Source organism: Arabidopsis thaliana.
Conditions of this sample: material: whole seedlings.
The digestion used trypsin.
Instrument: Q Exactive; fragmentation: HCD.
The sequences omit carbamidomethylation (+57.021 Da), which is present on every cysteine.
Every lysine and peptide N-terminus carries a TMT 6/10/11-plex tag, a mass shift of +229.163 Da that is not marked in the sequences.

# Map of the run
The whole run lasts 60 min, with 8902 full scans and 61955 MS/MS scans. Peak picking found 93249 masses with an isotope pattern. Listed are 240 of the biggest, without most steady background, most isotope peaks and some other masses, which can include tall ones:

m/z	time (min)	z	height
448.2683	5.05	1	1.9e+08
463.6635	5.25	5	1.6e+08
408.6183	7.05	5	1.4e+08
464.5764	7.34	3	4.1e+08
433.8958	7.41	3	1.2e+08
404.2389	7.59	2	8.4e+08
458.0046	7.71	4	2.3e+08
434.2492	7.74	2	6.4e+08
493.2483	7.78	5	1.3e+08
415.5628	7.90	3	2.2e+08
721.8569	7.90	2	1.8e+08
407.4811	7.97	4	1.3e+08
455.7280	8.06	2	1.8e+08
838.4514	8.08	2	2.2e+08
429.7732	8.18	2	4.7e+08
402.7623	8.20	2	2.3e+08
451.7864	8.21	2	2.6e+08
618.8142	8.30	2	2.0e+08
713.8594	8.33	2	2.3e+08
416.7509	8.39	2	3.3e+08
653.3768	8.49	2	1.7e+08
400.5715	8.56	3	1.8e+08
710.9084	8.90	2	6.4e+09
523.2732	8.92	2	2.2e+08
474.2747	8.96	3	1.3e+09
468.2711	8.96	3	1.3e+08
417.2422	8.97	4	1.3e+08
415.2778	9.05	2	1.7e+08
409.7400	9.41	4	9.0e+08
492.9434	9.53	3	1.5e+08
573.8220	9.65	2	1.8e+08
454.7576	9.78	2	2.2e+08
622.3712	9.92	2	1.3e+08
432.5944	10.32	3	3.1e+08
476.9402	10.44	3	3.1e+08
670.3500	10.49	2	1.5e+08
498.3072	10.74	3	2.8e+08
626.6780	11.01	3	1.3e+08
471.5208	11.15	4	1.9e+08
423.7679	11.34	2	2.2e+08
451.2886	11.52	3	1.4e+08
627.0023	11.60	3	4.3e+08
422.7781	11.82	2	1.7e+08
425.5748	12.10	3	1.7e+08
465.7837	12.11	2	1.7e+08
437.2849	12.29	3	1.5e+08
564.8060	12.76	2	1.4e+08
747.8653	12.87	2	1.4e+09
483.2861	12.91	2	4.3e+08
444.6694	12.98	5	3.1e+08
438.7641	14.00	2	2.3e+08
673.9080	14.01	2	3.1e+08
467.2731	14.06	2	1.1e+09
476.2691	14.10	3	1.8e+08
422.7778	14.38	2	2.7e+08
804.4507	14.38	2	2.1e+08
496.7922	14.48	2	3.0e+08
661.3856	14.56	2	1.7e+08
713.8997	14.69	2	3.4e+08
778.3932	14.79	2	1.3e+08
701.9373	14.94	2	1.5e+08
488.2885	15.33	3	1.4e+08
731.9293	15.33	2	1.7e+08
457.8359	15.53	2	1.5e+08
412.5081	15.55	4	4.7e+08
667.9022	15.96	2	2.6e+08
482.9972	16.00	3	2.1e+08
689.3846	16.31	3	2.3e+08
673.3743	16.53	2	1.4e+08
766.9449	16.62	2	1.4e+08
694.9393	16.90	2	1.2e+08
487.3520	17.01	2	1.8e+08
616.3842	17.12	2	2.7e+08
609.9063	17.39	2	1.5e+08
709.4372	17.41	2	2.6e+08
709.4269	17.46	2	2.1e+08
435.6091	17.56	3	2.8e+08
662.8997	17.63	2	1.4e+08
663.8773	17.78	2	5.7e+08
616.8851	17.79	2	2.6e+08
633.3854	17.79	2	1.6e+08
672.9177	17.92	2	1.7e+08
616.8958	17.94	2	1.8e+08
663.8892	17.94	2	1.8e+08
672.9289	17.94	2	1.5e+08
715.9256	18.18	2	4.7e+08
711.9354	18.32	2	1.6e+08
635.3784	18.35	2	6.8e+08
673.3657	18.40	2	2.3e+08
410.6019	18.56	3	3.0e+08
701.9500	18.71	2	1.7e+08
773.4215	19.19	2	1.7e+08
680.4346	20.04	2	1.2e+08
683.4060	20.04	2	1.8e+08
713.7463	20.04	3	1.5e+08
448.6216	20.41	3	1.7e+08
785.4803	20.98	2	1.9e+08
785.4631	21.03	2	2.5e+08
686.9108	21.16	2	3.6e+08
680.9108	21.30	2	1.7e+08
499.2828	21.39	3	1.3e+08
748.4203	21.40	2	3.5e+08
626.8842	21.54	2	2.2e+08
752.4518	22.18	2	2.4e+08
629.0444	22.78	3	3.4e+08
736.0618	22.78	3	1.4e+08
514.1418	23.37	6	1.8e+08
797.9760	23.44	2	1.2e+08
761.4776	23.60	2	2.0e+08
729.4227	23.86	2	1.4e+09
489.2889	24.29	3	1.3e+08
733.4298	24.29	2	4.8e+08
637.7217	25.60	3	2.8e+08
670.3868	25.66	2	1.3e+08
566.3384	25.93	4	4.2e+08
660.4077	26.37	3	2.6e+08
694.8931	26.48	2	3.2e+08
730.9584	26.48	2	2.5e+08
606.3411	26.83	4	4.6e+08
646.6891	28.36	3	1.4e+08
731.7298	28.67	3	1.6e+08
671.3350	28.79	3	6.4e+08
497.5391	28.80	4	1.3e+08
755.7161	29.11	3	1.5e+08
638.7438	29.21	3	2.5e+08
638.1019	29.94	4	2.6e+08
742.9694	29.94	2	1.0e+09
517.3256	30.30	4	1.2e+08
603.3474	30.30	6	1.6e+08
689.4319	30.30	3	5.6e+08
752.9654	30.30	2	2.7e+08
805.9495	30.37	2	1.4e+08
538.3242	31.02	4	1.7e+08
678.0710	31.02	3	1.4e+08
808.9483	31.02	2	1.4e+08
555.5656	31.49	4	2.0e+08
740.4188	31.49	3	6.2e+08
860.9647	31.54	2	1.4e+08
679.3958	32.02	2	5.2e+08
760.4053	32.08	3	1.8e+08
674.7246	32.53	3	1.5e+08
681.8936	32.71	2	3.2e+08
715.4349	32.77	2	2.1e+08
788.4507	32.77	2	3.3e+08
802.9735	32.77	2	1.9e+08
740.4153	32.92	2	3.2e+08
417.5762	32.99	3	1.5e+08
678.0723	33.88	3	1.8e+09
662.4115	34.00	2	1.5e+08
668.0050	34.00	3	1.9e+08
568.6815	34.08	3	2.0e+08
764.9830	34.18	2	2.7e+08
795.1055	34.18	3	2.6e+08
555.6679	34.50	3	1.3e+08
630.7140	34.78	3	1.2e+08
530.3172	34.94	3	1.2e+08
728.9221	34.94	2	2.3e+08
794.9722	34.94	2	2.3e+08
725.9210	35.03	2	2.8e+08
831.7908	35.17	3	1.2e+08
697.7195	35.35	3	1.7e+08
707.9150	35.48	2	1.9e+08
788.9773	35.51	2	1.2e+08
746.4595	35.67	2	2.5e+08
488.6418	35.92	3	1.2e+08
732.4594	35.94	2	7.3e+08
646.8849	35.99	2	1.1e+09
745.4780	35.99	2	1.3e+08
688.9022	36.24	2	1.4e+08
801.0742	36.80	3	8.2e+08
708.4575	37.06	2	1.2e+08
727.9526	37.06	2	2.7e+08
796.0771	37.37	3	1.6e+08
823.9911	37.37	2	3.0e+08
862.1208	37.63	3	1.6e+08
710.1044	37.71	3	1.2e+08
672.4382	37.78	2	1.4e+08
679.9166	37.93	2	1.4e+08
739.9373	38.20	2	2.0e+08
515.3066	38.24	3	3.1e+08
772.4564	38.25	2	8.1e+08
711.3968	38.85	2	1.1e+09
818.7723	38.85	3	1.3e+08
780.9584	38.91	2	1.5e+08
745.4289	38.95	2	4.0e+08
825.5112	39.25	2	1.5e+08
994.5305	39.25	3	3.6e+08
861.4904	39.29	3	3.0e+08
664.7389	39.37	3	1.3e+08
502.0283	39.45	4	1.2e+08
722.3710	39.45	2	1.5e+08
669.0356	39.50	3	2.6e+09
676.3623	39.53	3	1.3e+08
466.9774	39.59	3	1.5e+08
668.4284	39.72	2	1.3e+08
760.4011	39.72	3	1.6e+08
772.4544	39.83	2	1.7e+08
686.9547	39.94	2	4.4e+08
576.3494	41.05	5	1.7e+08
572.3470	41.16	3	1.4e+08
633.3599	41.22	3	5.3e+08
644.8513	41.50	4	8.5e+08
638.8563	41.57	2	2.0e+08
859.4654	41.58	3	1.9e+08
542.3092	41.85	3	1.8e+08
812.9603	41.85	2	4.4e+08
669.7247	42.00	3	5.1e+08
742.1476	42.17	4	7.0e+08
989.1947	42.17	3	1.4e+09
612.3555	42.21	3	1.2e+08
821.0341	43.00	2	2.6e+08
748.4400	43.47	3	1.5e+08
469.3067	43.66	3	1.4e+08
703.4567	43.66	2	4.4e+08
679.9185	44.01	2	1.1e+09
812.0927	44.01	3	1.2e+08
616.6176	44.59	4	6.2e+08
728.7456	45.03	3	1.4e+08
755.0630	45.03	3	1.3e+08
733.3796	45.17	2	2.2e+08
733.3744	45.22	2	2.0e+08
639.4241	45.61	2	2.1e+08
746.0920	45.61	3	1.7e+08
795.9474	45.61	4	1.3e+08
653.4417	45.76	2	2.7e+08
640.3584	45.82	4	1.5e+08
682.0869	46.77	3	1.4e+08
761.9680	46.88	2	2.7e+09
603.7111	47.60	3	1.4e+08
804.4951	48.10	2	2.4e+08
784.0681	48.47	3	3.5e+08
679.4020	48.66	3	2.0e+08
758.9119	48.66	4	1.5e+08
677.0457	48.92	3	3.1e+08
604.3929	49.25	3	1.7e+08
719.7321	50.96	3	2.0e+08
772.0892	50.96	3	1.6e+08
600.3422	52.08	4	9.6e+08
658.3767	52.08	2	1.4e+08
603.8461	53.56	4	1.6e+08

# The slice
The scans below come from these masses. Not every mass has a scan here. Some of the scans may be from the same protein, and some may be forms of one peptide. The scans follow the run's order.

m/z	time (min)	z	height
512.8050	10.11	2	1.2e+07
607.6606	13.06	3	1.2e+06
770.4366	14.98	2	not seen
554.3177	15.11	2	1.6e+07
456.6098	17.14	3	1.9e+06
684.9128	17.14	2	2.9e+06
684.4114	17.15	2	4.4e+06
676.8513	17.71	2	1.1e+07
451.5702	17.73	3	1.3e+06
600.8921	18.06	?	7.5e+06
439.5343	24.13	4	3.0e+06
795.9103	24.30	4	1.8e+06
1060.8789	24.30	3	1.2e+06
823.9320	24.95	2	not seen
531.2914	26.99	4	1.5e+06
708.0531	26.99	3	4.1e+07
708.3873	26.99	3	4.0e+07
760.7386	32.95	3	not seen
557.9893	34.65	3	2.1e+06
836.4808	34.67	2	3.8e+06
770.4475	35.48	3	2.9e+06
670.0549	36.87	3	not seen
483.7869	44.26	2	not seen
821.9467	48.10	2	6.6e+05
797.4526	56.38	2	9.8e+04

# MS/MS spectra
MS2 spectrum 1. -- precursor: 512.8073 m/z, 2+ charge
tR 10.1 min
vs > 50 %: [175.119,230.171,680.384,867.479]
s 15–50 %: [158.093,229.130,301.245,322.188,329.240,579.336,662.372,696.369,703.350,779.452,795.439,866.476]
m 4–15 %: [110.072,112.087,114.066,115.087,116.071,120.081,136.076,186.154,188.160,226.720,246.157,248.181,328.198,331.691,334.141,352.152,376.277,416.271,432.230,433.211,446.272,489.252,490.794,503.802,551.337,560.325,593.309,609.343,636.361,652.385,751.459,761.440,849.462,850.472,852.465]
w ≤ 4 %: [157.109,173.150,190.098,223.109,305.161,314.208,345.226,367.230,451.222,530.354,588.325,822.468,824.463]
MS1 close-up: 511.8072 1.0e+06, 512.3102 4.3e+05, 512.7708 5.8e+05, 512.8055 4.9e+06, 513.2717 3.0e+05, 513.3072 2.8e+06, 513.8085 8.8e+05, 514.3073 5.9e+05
Shortlist:
1) VSYTVAR | 0.99
Source protein: Large ribosomal subunit protein uL3z (ARP1, P17094) (or a close relative)
Explained peaks: 112.087 = imm(R-NH3), 136.076 = imm(Y), 157.109 = y1-H2O, 158.093 = y1-NH3, 175.119 = y1, 229.130 = y2-NH3, 230.171 = intact tag, 246.157 = y2, 301.245 = a1, 328.198 = y3-NH3, 329.240 = b1, 334.141 = int SYT-H2O, 345.226 = y3, 352.152 = int SYT, 416.271 = b2, 446.272 = y4, 451.222 = int SYTV, 503.802 = prec-H2O(2+), 551.337 = a3, 579.336 = b3, 609.343 = y5, 652.385 = a4, 662.372 = b4-H2O, 680.384 = b4, 696.369 = y6, 751.459 = a5, 761.440 = b5-H2O, 779.452 = b5

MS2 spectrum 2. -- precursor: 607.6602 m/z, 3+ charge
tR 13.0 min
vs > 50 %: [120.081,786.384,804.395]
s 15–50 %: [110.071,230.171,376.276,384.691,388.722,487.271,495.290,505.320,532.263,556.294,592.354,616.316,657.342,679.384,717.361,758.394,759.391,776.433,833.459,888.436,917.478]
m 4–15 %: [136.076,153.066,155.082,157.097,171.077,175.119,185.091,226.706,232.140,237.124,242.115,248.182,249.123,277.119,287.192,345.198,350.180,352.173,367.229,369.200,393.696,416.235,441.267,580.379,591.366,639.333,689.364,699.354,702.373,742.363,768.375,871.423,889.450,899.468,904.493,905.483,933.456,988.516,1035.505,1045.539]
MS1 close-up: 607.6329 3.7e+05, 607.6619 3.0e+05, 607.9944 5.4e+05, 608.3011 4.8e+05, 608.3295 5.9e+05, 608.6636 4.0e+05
Shortlist:
1) DAAETSLAGPSSEK | 0.90
Source protein: Ribosomal RNA processing protein 1 homolog (AXX17_At5g20560, A0A178U9N3)
Explained peaks: 155.082 = int GP, 157.097 = int PS-CO, 185.091 = int PS, 230.171 = intact tag, 242.115 = int GPS, 345.198 = b1, 376.276 = y1, 388.722 = y5(2+), 416.235 = b2, 487.271 = b3, 505.320 = y2, 592.354 = y3, 616.316 = b4, 679.384 = y4, 689.364 = a5, 699.354 = b5-H2O, 717.361 = b5, 776.433 = y5, 786.384 = b6-H2O, 804.395 = b6, 833.459 = y6, 899.468 = b7-H2O, 904.493 = y7, 905.483 = y7+i, 917.478 = b7, 988.516 = b8, 1045.539 = b9

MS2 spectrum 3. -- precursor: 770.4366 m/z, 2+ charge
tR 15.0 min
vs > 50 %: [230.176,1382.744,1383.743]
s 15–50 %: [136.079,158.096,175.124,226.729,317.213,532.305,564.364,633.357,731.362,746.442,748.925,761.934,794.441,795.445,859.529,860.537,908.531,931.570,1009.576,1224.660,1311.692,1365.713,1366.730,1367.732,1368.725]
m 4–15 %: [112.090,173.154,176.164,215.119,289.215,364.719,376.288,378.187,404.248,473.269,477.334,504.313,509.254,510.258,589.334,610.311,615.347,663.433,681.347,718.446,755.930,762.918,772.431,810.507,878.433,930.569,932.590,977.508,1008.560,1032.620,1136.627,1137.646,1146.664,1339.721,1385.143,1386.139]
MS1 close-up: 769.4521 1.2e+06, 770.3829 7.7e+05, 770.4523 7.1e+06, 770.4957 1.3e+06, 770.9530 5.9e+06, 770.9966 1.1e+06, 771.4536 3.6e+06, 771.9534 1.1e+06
Shortlist:
1) SSQTILATGGYGR | 0.99
Source protein: Succinate dehydrogenase [ubiquinone] flavoprotein subunit 1, mitochondrial (SDH1-1, O82663)
Explained peaks: 112.090 = imm(R-NH3), 136.079 = imm(Y), 158.096 = y1-NH3, 175.124 = y1, 215.119 = y2-NH3, 230.176 = intact tag, 289.215 = a1, 317.213 = b1, 378.187 = y3-NH3, 404.248 = b2, 504.313 = a3, 509.254 = y5, 532.305 = b3, 610.311 = y6, 615.347 = b4-H2O, 633.357 = b4, 681.347 = y7, 718.446 = a5, 746.442 = b5, 761.934 = prec-NH3(2+), 794.441 = y8, 795.445 = y8+i, 859.529 = b6, 860.537 = b6+i, 930.569 = b7, 1008.560 = y10, 1136.627 = y11

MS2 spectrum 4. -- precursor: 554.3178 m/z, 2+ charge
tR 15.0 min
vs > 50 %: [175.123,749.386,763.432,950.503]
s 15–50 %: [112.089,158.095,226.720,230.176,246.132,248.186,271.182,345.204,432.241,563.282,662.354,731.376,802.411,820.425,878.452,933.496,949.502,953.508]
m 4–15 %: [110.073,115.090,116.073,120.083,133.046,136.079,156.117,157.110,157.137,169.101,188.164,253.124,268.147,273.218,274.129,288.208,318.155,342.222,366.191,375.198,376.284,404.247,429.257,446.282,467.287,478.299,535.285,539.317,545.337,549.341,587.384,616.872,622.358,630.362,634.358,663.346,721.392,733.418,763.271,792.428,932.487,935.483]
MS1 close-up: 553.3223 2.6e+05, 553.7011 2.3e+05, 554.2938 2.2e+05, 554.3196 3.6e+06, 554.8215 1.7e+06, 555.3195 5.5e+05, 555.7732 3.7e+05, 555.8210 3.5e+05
Shortlist:
1) DSMVSALR | 0.99
Source protein: Starch synthase 1, chloroplastic/amyloplastic (SS1, Q9FNF2)
Explained peaks: 112.089 = imm(R-NH3), 157.110 = y1-H2O, 158.095 = y1-NH3, 175.123 = y1, 230.176 = intact tag, 271.182 = y2-NH3, 288.208 = y2, 318.155 = int SMV, 342.222 = y3-NH3, 345.204 = b1, 404.247 = a2, 429.257 = y4-NH3, 432.241 = b2, 446.282 = y4, 535.285 = a3, 563.282 = b3, 634.358 = a4, 662.354 = b4, 663.346 = b4+i, 721.392 = a5, 731.376 = b5-H2O, 749.386 = b5, 763.432 = y7, 792.428 = a6, 802.411 = b6-H2O, 820.425 = b6

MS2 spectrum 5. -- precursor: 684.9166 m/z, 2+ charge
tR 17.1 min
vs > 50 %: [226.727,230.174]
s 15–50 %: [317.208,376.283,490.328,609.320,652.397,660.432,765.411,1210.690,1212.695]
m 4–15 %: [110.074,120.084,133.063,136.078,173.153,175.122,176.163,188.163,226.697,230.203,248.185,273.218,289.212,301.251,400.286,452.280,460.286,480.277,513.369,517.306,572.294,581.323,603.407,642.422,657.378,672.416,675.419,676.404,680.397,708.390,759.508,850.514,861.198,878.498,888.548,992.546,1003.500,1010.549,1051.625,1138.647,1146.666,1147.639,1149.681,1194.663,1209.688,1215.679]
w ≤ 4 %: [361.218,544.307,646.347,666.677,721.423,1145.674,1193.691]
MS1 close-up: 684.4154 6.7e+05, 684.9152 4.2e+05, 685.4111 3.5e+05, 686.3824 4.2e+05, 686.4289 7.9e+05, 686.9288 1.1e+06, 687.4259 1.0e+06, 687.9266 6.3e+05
Shortlist:
1) SYEVGINK with an M+1 precursor | 0.99
Source protein: Acyl-[acyl-carrier-protein] hydrolase (AXX17_At4g14720, A0A178UY64)
Explained peaks: 136.078 = imm(Y), 230.174 = intact tag, 289.212 = a1, 317.208 = b1, 376.283 = y1, 452.280 = a2, 480.277 = b2, 490.328 = y2, 517.306 = y7-H2O(2+), 581.323 = a3, 603.407 = y3, 609.320 = b3, 642.422 = y4-H2O, 660.432 = y4, 680.397 = a4, 708.390 = b4, 759.508 = y5, 765.411 = b5, 850.514 = a6, 878.498 = b6, 888.548 = y6, 992.546 = b7, 1051.625 = y7

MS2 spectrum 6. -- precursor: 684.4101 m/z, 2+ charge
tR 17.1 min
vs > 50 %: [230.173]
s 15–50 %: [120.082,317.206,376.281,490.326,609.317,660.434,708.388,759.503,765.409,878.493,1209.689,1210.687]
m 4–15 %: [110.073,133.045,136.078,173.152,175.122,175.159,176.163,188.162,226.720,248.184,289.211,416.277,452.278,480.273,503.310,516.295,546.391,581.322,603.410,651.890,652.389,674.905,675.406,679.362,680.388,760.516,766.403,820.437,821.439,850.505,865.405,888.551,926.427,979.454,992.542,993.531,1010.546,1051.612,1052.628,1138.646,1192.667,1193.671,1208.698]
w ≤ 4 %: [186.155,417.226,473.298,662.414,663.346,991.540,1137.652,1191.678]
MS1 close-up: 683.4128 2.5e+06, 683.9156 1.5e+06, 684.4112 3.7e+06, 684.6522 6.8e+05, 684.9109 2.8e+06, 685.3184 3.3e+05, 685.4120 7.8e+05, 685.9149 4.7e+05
Shortlist:
1) SYEVGINK | 0.99
Source protein: Acyl-[acyl-carrier-protein] hydrolase (AXX17_At4g14720, A0A178UY64)
Explained peaks: 136.078 = imm(Y), 230.173 = intact tag, 289.211 = a1, 317.206 = b1, 376.281 = y1, 452.278 = a2, 473.298 = y2-NH3, 480.273 = b2, 490.326 = y2, 581.322 = a3, 603.410 = y3, 609.317 = b3, 660.434 = y4, 675.406 = prec-H2O(2+), 680.388 = a4, 708.388 = b4, 759.503 = y5, 760.516 = y5+i, 765.409 = b5, 766.403 = b5+i, 850.505 = a6, 878.493 = b6, 888.551 = y6, 992.542 = b7, 993.531 = b7+i, 1051.612 = y7, 1052.628 = y7+i

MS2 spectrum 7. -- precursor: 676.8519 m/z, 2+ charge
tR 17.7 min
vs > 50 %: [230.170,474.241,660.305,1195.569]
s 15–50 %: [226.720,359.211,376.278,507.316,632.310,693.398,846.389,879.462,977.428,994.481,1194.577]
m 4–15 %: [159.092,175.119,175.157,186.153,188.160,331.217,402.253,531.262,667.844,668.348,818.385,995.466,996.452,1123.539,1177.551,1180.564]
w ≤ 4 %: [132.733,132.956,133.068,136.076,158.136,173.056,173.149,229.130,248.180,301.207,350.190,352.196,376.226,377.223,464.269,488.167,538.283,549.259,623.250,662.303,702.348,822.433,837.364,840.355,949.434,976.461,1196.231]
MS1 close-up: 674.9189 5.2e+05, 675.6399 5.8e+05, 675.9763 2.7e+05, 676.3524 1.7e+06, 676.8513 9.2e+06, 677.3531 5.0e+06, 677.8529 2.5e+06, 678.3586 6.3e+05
Shortlist:
1) EDGEWMK | 0.90
Source protein: Succinate dehydrogenase [ubiquinone] flavoprotein subunit 1, mitochondrial (SDH1-1, O82663)
Explained peaks: 159.092 = imm(W), 173.056 = int DG, 230.170 = intact tag, 331.217 = a1, 359.211 = b1, 376.278 = y1, 474.241 = b2, 507.316 = y2, 531.262 = b3, 632.310 = a4, 660.305 = b4, 667.844 = prec-H2O(2+), 668.348 = prec-NH3(2+), 693.398 = y3, 818.385 = a5, 822.433 = y4, 846.389 = b5, 879.462 = y5, 949.434 = a6, 977.428 = b6, 994.481 = y6

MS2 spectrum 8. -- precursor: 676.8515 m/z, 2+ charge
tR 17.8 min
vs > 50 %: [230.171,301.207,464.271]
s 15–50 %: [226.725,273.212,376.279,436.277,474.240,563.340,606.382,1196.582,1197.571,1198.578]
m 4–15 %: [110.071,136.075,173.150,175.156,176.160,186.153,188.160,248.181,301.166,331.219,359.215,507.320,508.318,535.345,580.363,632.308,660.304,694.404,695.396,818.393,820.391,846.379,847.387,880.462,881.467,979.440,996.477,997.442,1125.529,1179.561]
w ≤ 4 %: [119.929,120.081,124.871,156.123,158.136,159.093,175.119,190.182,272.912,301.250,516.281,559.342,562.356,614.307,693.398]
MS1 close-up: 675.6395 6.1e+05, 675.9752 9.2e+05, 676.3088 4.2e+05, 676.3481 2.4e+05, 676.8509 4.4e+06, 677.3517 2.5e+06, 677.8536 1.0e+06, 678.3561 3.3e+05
The same precursor as scan 7 and at about the same time. Recurring here: scan 7's b1, b2, b4, b5, y1, y2 and y3.
Shortlist:
1) EDGEWMK | 0.90
Source protein: Succinate dehydrogenase [ubiquinone] flavoprotein subunit 1, mitochondrial (SDH1-1, O82663)
Explained peaks: 159.093 = imm(W), 230.171 = intact tag, 331.219 = a1, 359.215 = b1, 376.279 = y1, 474.240 = b2, 507.320 = y2, 632.308 = a4, 660.304 = b4, 693.398 = y3, 818.393 = a5, 846.379 = b5

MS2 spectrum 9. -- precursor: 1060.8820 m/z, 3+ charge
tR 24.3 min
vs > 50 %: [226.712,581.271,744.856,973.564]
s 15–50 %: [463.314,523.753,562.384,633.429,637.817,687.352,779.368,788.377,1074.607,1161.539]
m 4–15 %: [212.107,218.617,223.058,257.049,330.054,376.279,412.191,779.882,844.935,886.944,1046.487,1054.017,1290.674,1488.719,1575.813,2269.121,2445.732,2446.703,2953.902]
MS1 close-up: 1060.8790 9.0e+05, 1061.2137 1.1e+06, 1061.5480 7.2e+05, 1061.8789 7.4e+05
Shortlist:
1) RECQQDDIVDSLTTSETPNEAVSK | 0.99
Source protein: Acyl-[acyl-carrier-protein] hydrolase (AXX17_At4g14720, A0A178UY64)
Explained peaks: 212.107 = int PN, 376.279 = y1, 412.191 = int PNEA, 463.314 = y2, 523.753 = b6(2+), 562.384 = y3, 581.271 = b7(2+), 633.429 = y4, 637.817 = b8(2+), 687.352 = b9(2+), 744.856 = b10(2+), 779.368 = b11-H2O(2+), 779.882 = b11-NH3(2+), 788.377 = b11(2+), 844.935 = b12(2+), 886.944 = b13-NH3(2+), 973.564 = y7, 1046.487 = b6, 1054.017 = b16(2+), 1074.607 = y8, 1161.539 = b7, 1290.674 = y10, 1488.719 = b10

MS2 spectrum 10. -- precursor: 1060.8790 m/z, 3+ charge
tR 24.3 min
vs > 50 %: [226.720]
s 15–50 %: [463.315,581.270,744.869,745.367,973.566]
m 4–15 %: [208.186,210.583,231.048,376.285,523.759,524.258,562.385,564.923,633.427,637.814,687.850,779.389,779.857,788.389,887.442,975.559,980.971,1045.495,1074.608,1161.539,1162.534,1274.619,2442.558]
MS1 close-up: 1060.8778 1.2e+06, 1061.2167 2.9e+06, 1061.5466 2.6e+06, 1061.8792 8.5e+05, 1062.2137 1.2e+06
Same precursor as scan 9 and at about the same time. Shared peaks include that scan's b10(2+), b11(2+), y1, y2, y3, y4, y7 and y8.
Shortlist:
1) RECQQDDIVDSLTTSETPNEAVSK | 0.90
Source protein: Acyl-[acyl-carrier-protein] hydrolase (AXX17_At4g14720, A0A178UY64)
Explained peaks: 376.285 = y1, 463.315 = y2, 523.759 = b6(2+), 524.258 = b6(2+)+i, 562.385 = y3, 581.270 = b7(2+), 633.427 = y4, 637.814 = b8(2+), 687.850 = y11-NH3(2+), 744.869 = b10(2+), 745.367 = b10(2+)+i, 779.389 = b11-H2O(2+), 779.857 = b11-NH3(2+), 788.389 = b11(2+), 973.566 = y7, 980.971 = b15-NH3(2+), 1045.495 = b16-NH3(2+), 1074.608 = y8, 1161.539 = b7, 1162.534 = b7+i, 1274.619 = b8

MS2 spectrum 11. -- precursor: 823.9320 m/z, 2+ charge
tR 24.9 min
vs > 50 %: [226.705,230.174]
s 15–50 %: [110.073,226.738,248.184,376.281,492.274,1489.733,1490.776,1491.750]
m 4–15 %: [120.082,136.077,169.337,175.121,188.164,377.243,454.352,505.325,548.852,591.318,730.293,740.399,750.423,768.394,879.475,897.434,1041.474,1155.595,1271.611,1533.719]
Shortlist:
1) FDFEEGSTEK | 0.99
Source protein: J domain-containing protein (AN1_LOCUS26262, A0A654GCJ5)
Explained peaks: 120.082 = imm(F), 230.174 = intact tag, 376.281 = y1, 377.243 = b1, 492.274 = b2, 505.325 = y2, 740.399 = a4, 750.423 = y5, 768.394 = b4, 879.475 = y6, 897.434 = b5, 1041.474 = b7, 1155.595 = y8

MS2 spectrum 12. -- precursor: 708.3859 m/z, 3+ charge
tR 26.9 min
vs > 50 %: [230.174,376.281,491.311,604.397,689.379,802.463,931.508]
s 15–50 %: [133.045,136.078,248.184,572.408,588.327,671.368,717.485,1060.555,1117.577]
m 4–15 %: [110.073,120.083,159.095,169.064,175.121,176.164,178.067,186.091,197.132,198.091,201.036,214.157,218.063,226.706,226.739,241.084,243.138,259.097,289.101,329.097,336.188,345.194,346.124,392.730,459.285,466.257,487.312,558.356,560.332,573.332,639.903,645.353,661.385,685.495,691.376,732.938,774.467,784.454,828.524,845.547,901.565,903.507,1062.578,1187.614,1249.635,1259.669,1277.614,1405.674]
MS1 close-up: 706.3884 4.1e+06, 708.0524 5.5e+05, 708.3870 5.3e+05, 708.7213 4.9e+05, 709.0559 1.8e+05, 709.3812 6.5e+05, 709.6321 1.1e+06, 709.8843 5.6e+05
Shortlist:
1) TQETLEEGCQLIDK with an M+1 precursor | 0.99
Source protein: Succinate dehydrogenase [ubiquinone] flavoprotein subunit 1, mitochondrial (SDH1-1, O82663)
Explained peaks: 133.045 = imm(C(cam)), 218.063 = int GC, 230.174 = intact tag, 241.084 = int EE-H2O, 243.138 = int LE, 259.097 = int EE, 289.101 = int CQ, 346.124 = int GCQ, 376.281 = y1, 459.285 = b2, 491.311 = y2, 560.332 = a3, 588.327 = b3, 604.397 = y3, 661.385 = a4, 671.368 = b4-H2O, 689.379 = b4, 717.485 = y4, 774.467 = a5, 784.454 = b5-H2O, 802.463 = b5, 828.524 = y5-NH3, 845.547 = y5, 903.507 = a6, 931.508 = b6, 1060.555 = b7, 1117.577 = b8, 1277.614 = b9, 1405.674 = b10

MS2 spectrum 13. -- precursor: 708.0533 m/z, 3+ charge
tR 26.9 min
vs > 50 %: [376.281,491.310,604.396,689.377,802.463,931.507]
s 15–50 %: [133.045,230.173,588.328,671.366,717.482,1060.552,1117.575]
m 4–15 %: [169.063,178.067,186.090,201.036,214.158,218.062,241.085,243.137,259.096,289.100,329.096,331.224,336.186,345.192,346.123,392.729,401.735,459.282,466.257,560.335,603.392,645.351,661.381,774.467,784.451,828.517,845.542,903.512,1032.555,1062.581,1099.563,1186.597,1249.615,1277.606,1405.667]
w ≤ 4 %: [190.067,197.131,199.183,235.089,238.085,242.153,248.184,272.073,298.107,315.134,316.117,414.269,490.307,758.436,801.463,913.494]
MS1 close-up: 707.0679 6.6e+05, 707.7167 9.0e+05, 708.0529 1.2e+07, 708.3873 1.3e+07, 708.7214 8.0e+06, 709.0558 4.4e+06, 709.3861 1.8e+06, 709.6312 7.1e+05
Shortlist:
1) TQETLEEGCQLIDK | 0.99
Source protein: Succinate dehydrogenase [ubiquinone] flavoprotein subunit 1, mitochondrial (SDH1-1, O82663)
Explained peaks: 133.045 = imm(C(cam)), 190.067 = int GC-CO, 214.158 = int QL-CO, 218.062 = int GC, 230.173 = intact tag, 241.085 = int EE-H2O, 242.153 = int QL, 243.137 = int LE, 259.096 = int EE, 289.100 = int CQ, 298.107 = int EEG-H2O, 316.117 = int EEG, 331.224 = b1, 346.123 = int GCQ, 376.281 = y1, 414.269 = y5-H2O(2+), 459.282 = b2, 491.310 = y2, 560.335 = a3, 588.328 = b3, 604.396 = y3, 661.381 = a4, 671.366 = b4-H2O, 689.377 = b4, 717.482 = y4, 774.467 = a5, 784.451 = b5-H2O, 802.463 = b5, 828.517 = y5-NH3, 845.542 = y5, 903.512 = a6, 913.494 = b6-H2O, 931.507 = b6, 1032.555 = a7, 1060.552 = b7, 1099.563 = b8-H2O, 1117.575 = b8, 1249.615 = a9, 1277.606 = b9, 1405.667 = b10

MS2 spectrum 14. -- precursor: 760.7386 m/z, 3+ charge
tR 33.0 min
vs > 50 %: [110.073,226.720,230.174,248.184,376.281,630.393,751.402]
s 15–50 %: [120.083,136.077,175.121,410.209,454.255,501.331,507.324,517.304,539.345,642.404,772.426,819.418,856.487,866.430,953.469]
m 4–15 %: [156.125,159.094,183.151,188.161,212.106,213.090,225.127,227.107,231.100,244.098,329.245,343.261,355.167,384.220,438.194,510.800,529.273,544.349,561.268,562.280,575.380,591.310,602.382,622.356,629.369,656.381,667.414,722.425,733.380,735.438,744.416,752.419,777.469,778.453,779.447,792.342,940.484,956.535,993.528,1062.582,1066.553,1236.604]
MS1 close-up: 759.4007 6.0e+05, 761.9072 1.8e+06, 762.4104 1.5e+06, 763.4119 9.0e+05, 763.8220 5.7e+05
Shortlist:
1) TWLPEQTEISDEDMK | 0.99
Source protein: Ribosomal RNA processing protein 1 homolog (AXX17_At5g20560, A0A178U9N3)
Explained peaks: 159.094 = imm(W), 230.174 = intact tag, 355.167 = int PEQ, 376.281 = y1, 507.324 = y2, 517.304 = b2, 622.356 = y3, 630.393 = b3, 733.380 = y4-H2O, 751.402 = y4, 856.487 = b5, 866.430 = y5, 953.469 = y6, 1066.553 = y7

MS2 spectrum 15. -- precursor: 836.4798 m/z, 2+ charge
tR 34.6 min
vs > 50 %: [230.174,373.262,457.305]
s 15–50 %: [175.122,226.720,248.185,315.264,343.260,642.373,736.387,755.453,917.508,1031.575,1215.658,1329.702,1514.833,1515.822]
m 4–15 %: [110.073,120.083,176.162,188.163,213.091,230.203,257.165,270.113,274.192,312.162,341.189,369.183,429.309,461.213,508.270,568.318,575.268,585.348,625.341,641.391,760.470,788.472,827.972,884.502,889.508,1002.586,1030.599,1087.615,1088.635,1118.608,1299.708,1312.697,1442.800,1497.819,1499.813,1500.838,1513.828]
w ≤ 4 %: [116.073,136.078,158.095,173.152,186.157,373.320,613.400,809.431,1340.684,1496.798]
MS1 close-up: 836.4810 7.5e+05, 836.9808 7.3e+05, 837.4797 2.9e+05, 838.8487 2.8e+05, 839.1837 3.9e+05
Shortlist:
1) LNPSFEIGPDVVR | 0.99
Source protein: Uncharacterized protein (At5g39080, A0A654G6D8)
Explained peaks: 120.083 = imm(F), 158.095 = y1-NH3, 175.122 = y1, 213.091 = int PD, 230.174 = intact tag, 257.165 = y2-NH3, 270.113 = int GPD, 274.192 = y2, 312.162 = int PDV, 315.264 = a1, 343.260 = b1, 369.183 = int GPDV, 373.262 = y3, 429.309 = a2, 457.305 = b2, 461.213 = int PSFE, 568.318 = y5-NH3, 585.348 = y5, 613.400 = a4, 625.341 = y6-NH3, 641.391 = b4, 642.373 = y6, 755.453 = y7, 760.470 = a5, 788.472 = b5, 827.972 = prec-NH3(2+), 884.502 = y8, 889.508 = a6, 917.508 = b6, 1002.586 = a7, 1030.599 = b7, 1031.575 = y9, 1087.615 = b8, 1088.635 = b8+i, 1118.608 = y10, 1215.658 = y11, 1299.708 = b10, 1312.697 = y12-NH3, 1329.702 = y12, 1497.819 = b12

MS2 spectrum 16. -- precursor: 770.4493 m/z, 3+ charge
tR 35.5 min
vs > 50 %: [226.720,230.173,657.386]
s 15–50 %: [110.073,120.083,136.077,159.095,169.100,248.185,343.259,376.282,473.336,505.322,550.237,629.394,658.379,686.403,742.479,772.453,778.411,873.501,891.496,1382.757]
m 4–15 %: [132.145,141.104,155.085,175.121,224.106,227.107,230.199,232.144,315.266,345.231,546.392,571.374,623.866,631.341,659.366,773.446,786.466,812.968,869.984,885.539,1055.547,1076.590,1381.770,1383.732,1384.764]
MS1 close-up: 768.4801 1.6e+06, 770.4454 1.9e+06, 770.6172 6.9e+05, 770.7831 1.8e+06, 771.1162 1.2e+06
Shortlist: no reliable match

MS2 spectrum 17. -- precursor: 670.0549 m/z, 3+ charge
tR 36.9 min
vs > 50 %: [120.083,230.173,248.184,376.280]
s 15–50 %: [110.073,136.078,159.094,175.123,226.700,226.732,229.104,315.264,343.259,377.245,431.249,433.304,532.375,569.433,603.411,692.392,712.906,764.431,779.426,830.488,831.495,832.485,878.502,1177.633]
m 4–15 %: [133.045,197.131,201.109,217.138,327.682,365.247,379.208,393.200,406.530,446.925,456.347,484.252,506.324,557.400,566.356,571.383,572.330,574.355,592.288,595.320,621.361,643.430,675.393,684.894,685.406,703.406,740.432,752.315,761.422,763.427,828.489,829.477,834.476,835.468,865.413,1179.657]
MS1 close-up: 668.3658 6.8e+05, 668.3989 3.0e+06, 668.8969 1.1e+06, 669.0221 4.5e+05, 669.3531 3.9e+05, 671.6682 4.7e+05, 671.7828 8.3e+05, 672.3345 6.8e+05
Shortlist:
1) IYDASVLGEPMAVGK | 0.99
Source protein: Protein RETICULATA-RELATED 5, chloroplastic (RER5, Q9SIY5)
Explained peaks: 136.078 = imm(Y), 230.173 = intact tag, 315.264 = a1, 343.259 = b1, 376.280 = y1, 433.304 = y2, 506.324 = b2, 532.375 = y3, 603.411 = y4, 621.361 = b3, 685.406 = y12-H2O(2+), 692.392 = b4, 761.422 = b5-H2O, 779.426 = b5, 878.502 = b6, 1177.633 = b9

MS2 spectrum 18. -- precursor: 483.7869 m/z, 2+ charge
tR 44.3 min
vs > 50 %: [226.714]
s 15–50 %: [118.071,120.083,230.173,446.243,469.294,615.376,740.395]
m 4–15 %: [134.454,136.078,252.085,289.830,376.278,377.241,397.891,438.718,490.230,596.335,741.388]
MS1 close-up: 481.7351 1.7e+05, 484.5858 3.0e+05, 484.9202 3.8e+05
Shortlist: unassigned

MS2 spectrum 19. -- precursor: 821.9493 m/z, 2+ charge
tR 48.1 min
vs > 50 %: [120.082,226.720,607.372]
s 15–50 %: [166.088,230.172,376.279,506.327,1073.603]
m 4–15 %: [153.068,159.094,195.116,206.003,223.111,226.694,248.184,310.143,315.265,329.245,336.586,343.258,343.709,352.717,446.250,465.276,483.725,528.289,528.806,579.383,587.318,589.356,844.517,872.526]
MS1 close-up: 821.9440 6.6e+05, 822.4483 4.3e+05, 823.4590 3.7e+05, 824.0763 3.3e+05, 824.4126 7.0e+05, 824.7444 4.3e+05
Shortlist:
1) LYTPPAGSGFISGF | 0.99
Source protein: Protein RETICULATA-RELATED 5, chloroplastic (RER5, Q9SIY5) (or a close relative)
Explained peaks: 120.082 = imm(F), 166.088 = y1, 195.116 = int PP, 223.111 = y2, 230.172 = intact tag, 310.143 = y3, 315.265 = a1, 343.258 = b1, 506.327 = b2, 579.383 = a3, 589.356 = b3-H2O, 607.372 = b3, 844.517 = a6, 872.526 = b6, 1073.603 = b9

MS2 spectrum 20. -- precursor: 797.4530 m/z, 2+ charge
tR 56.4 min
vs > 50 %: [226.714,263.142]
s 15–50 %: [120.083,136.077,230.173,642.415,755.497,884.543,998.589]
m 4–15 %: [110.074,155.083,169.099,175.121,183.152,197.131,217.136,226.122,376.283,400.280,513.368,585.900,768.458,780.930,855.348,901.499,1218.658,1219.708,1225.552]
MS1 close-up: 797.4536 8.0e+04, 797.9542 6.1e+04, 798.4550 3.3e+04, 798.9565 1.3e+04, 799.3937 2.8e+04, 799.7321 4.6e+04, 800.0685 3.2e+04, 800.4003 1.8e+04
Shortlist:
1) AVIELENYGLPF | 0.99
Source protein: Succinate dehydrogenase [ubiquinone] flavoprotein subunit 1, mitochondrial (SDH1-1, O82663) (or a close relative)
Explained peaks: 120.083 = imm(F), 136.077 = imm(Y), 230.173 = intact tag, 263.142 = y2, 400.280 = b2, 513.368 = b3, 642.415 = b4, 755.497 = b5, 884.543 = b6, 998.589 = b7, 1218.658 = b9

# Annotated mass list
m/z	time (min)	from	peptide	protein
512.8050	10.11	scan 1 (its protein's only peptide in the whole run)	VSYTVAR	ARP1 (or a close relative) (rests on one peptide)
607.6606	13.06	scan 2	DAAETSLAGPSSEK	Ribosomal RNA processing protein 1 homolog (A0A178U9N3)
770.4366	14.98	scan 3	SSQTILATGGYGR	SDH1-1
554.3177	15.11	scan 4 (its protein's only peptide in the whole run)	DSMVSALR	SS1 (rests on one peptide)
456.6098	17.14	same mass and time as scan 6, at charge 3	SYEVGINK	Acyl-[acyl-carrier-protein] hydrolase (A0A178UY64)
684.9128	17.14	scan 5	SYEVGINK with an M+1 precursor	Acyl-[acyl-carrier-protein] hydrolase (A0A178UY64)
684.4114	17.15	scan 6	SYEVGINK	Acyl-[acyl-carrier-protein] hydrolase (A0A178UY64)
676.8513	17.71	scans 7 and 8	EDGEWMK	SDH1-1
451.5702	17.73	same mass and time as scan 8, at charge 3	EDGEWMK	SDH1-1
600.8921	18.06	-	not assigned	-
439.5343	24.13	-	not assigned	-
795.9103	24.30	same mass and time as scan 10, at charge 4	RECQQDDIVDSLTTSETPNEAVSK	Acyl-[acyl-carrier-protein] hydrolase (A0A178UY64)
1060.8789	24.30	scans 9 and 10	RECQQDDIVDSLTTSETPNEAVSK	Acyl-[acyl-carrier-protein] hydrolase (A0A178UY64)
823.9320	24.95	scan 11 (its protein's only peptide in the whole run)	FDFEEGSTEK	J domain-containing protein (A0A654GCJ5) (rests on one peptide)
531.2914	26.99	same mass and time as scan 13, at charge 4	TQETLEEGCQLIDK	SDH1-1
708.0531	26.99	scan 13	TQETLEEGCQLIDK	SDH1-1
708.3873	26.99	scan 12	TQETLEEGCQLIDK with an M+1 precursor	SDH1-1
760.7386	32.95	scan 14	TWLPEQTEISDEDMK	Ribosomal RNA processing protein 1 homolog (A0A178U9N3)
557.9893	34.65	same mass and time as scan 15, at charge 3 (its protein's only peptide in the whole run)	LNPSFEIGPDVVR	Uncharacterized protein (A0A654G6D8) (rests on one peptide)
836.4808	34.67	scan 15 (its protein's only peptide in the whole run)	LNPSFEIGPDVVR	Uncharacterized protein (A0A654G6D8) (rests on one peptide)
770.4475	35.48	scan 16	not assigned	-
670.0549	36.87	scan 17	IYDASVLGEPMAVGK	RER5
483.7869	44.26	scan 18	not assigned	-
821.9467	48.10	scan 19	LYTPPAGSGFISGF	RER5 (or a close relative)
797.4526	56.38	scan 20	AVIELENYGLPF	SDH1-1 (or a close relative)

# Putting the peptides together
- Scans 2 and 14: 2 peptides of Ribosomal RNA processing protein 1 homolog (AXX17_At5g20560, A0A178U9N3). These scans cover residues 45-59 and 439-452 of its 532 residues.
- Scans 3, 7, 8, 12, 13 and 20: 4 peptides of Succinate dehydrogenase [ubiquinone] flavoprotein subunit 1, mitochondrial (SDH1-1, O82663). These scans cover residues 137-148, 238-250, 518-531 and 591-597 of its 634 residues. 1 of the peptides could also come from a close relative.
- Scans 5, 6, 9 and 10: 2 peptides of Acyl-[acyl-carrier-protein] hydrolase (AXX17_At4g14720, A0A178UY64). These scans cover residues 91-98 and 298-321 of its 367 residues.
- Scans 17 and 19: 2 peptides of Protein RETICULATA-RELATED 5, chloroplastic (RER5, Q9SIY5). These scans cover residues 124-138 and 273-286 of its 735 residues. 1 of the peptides could also come from a close relative.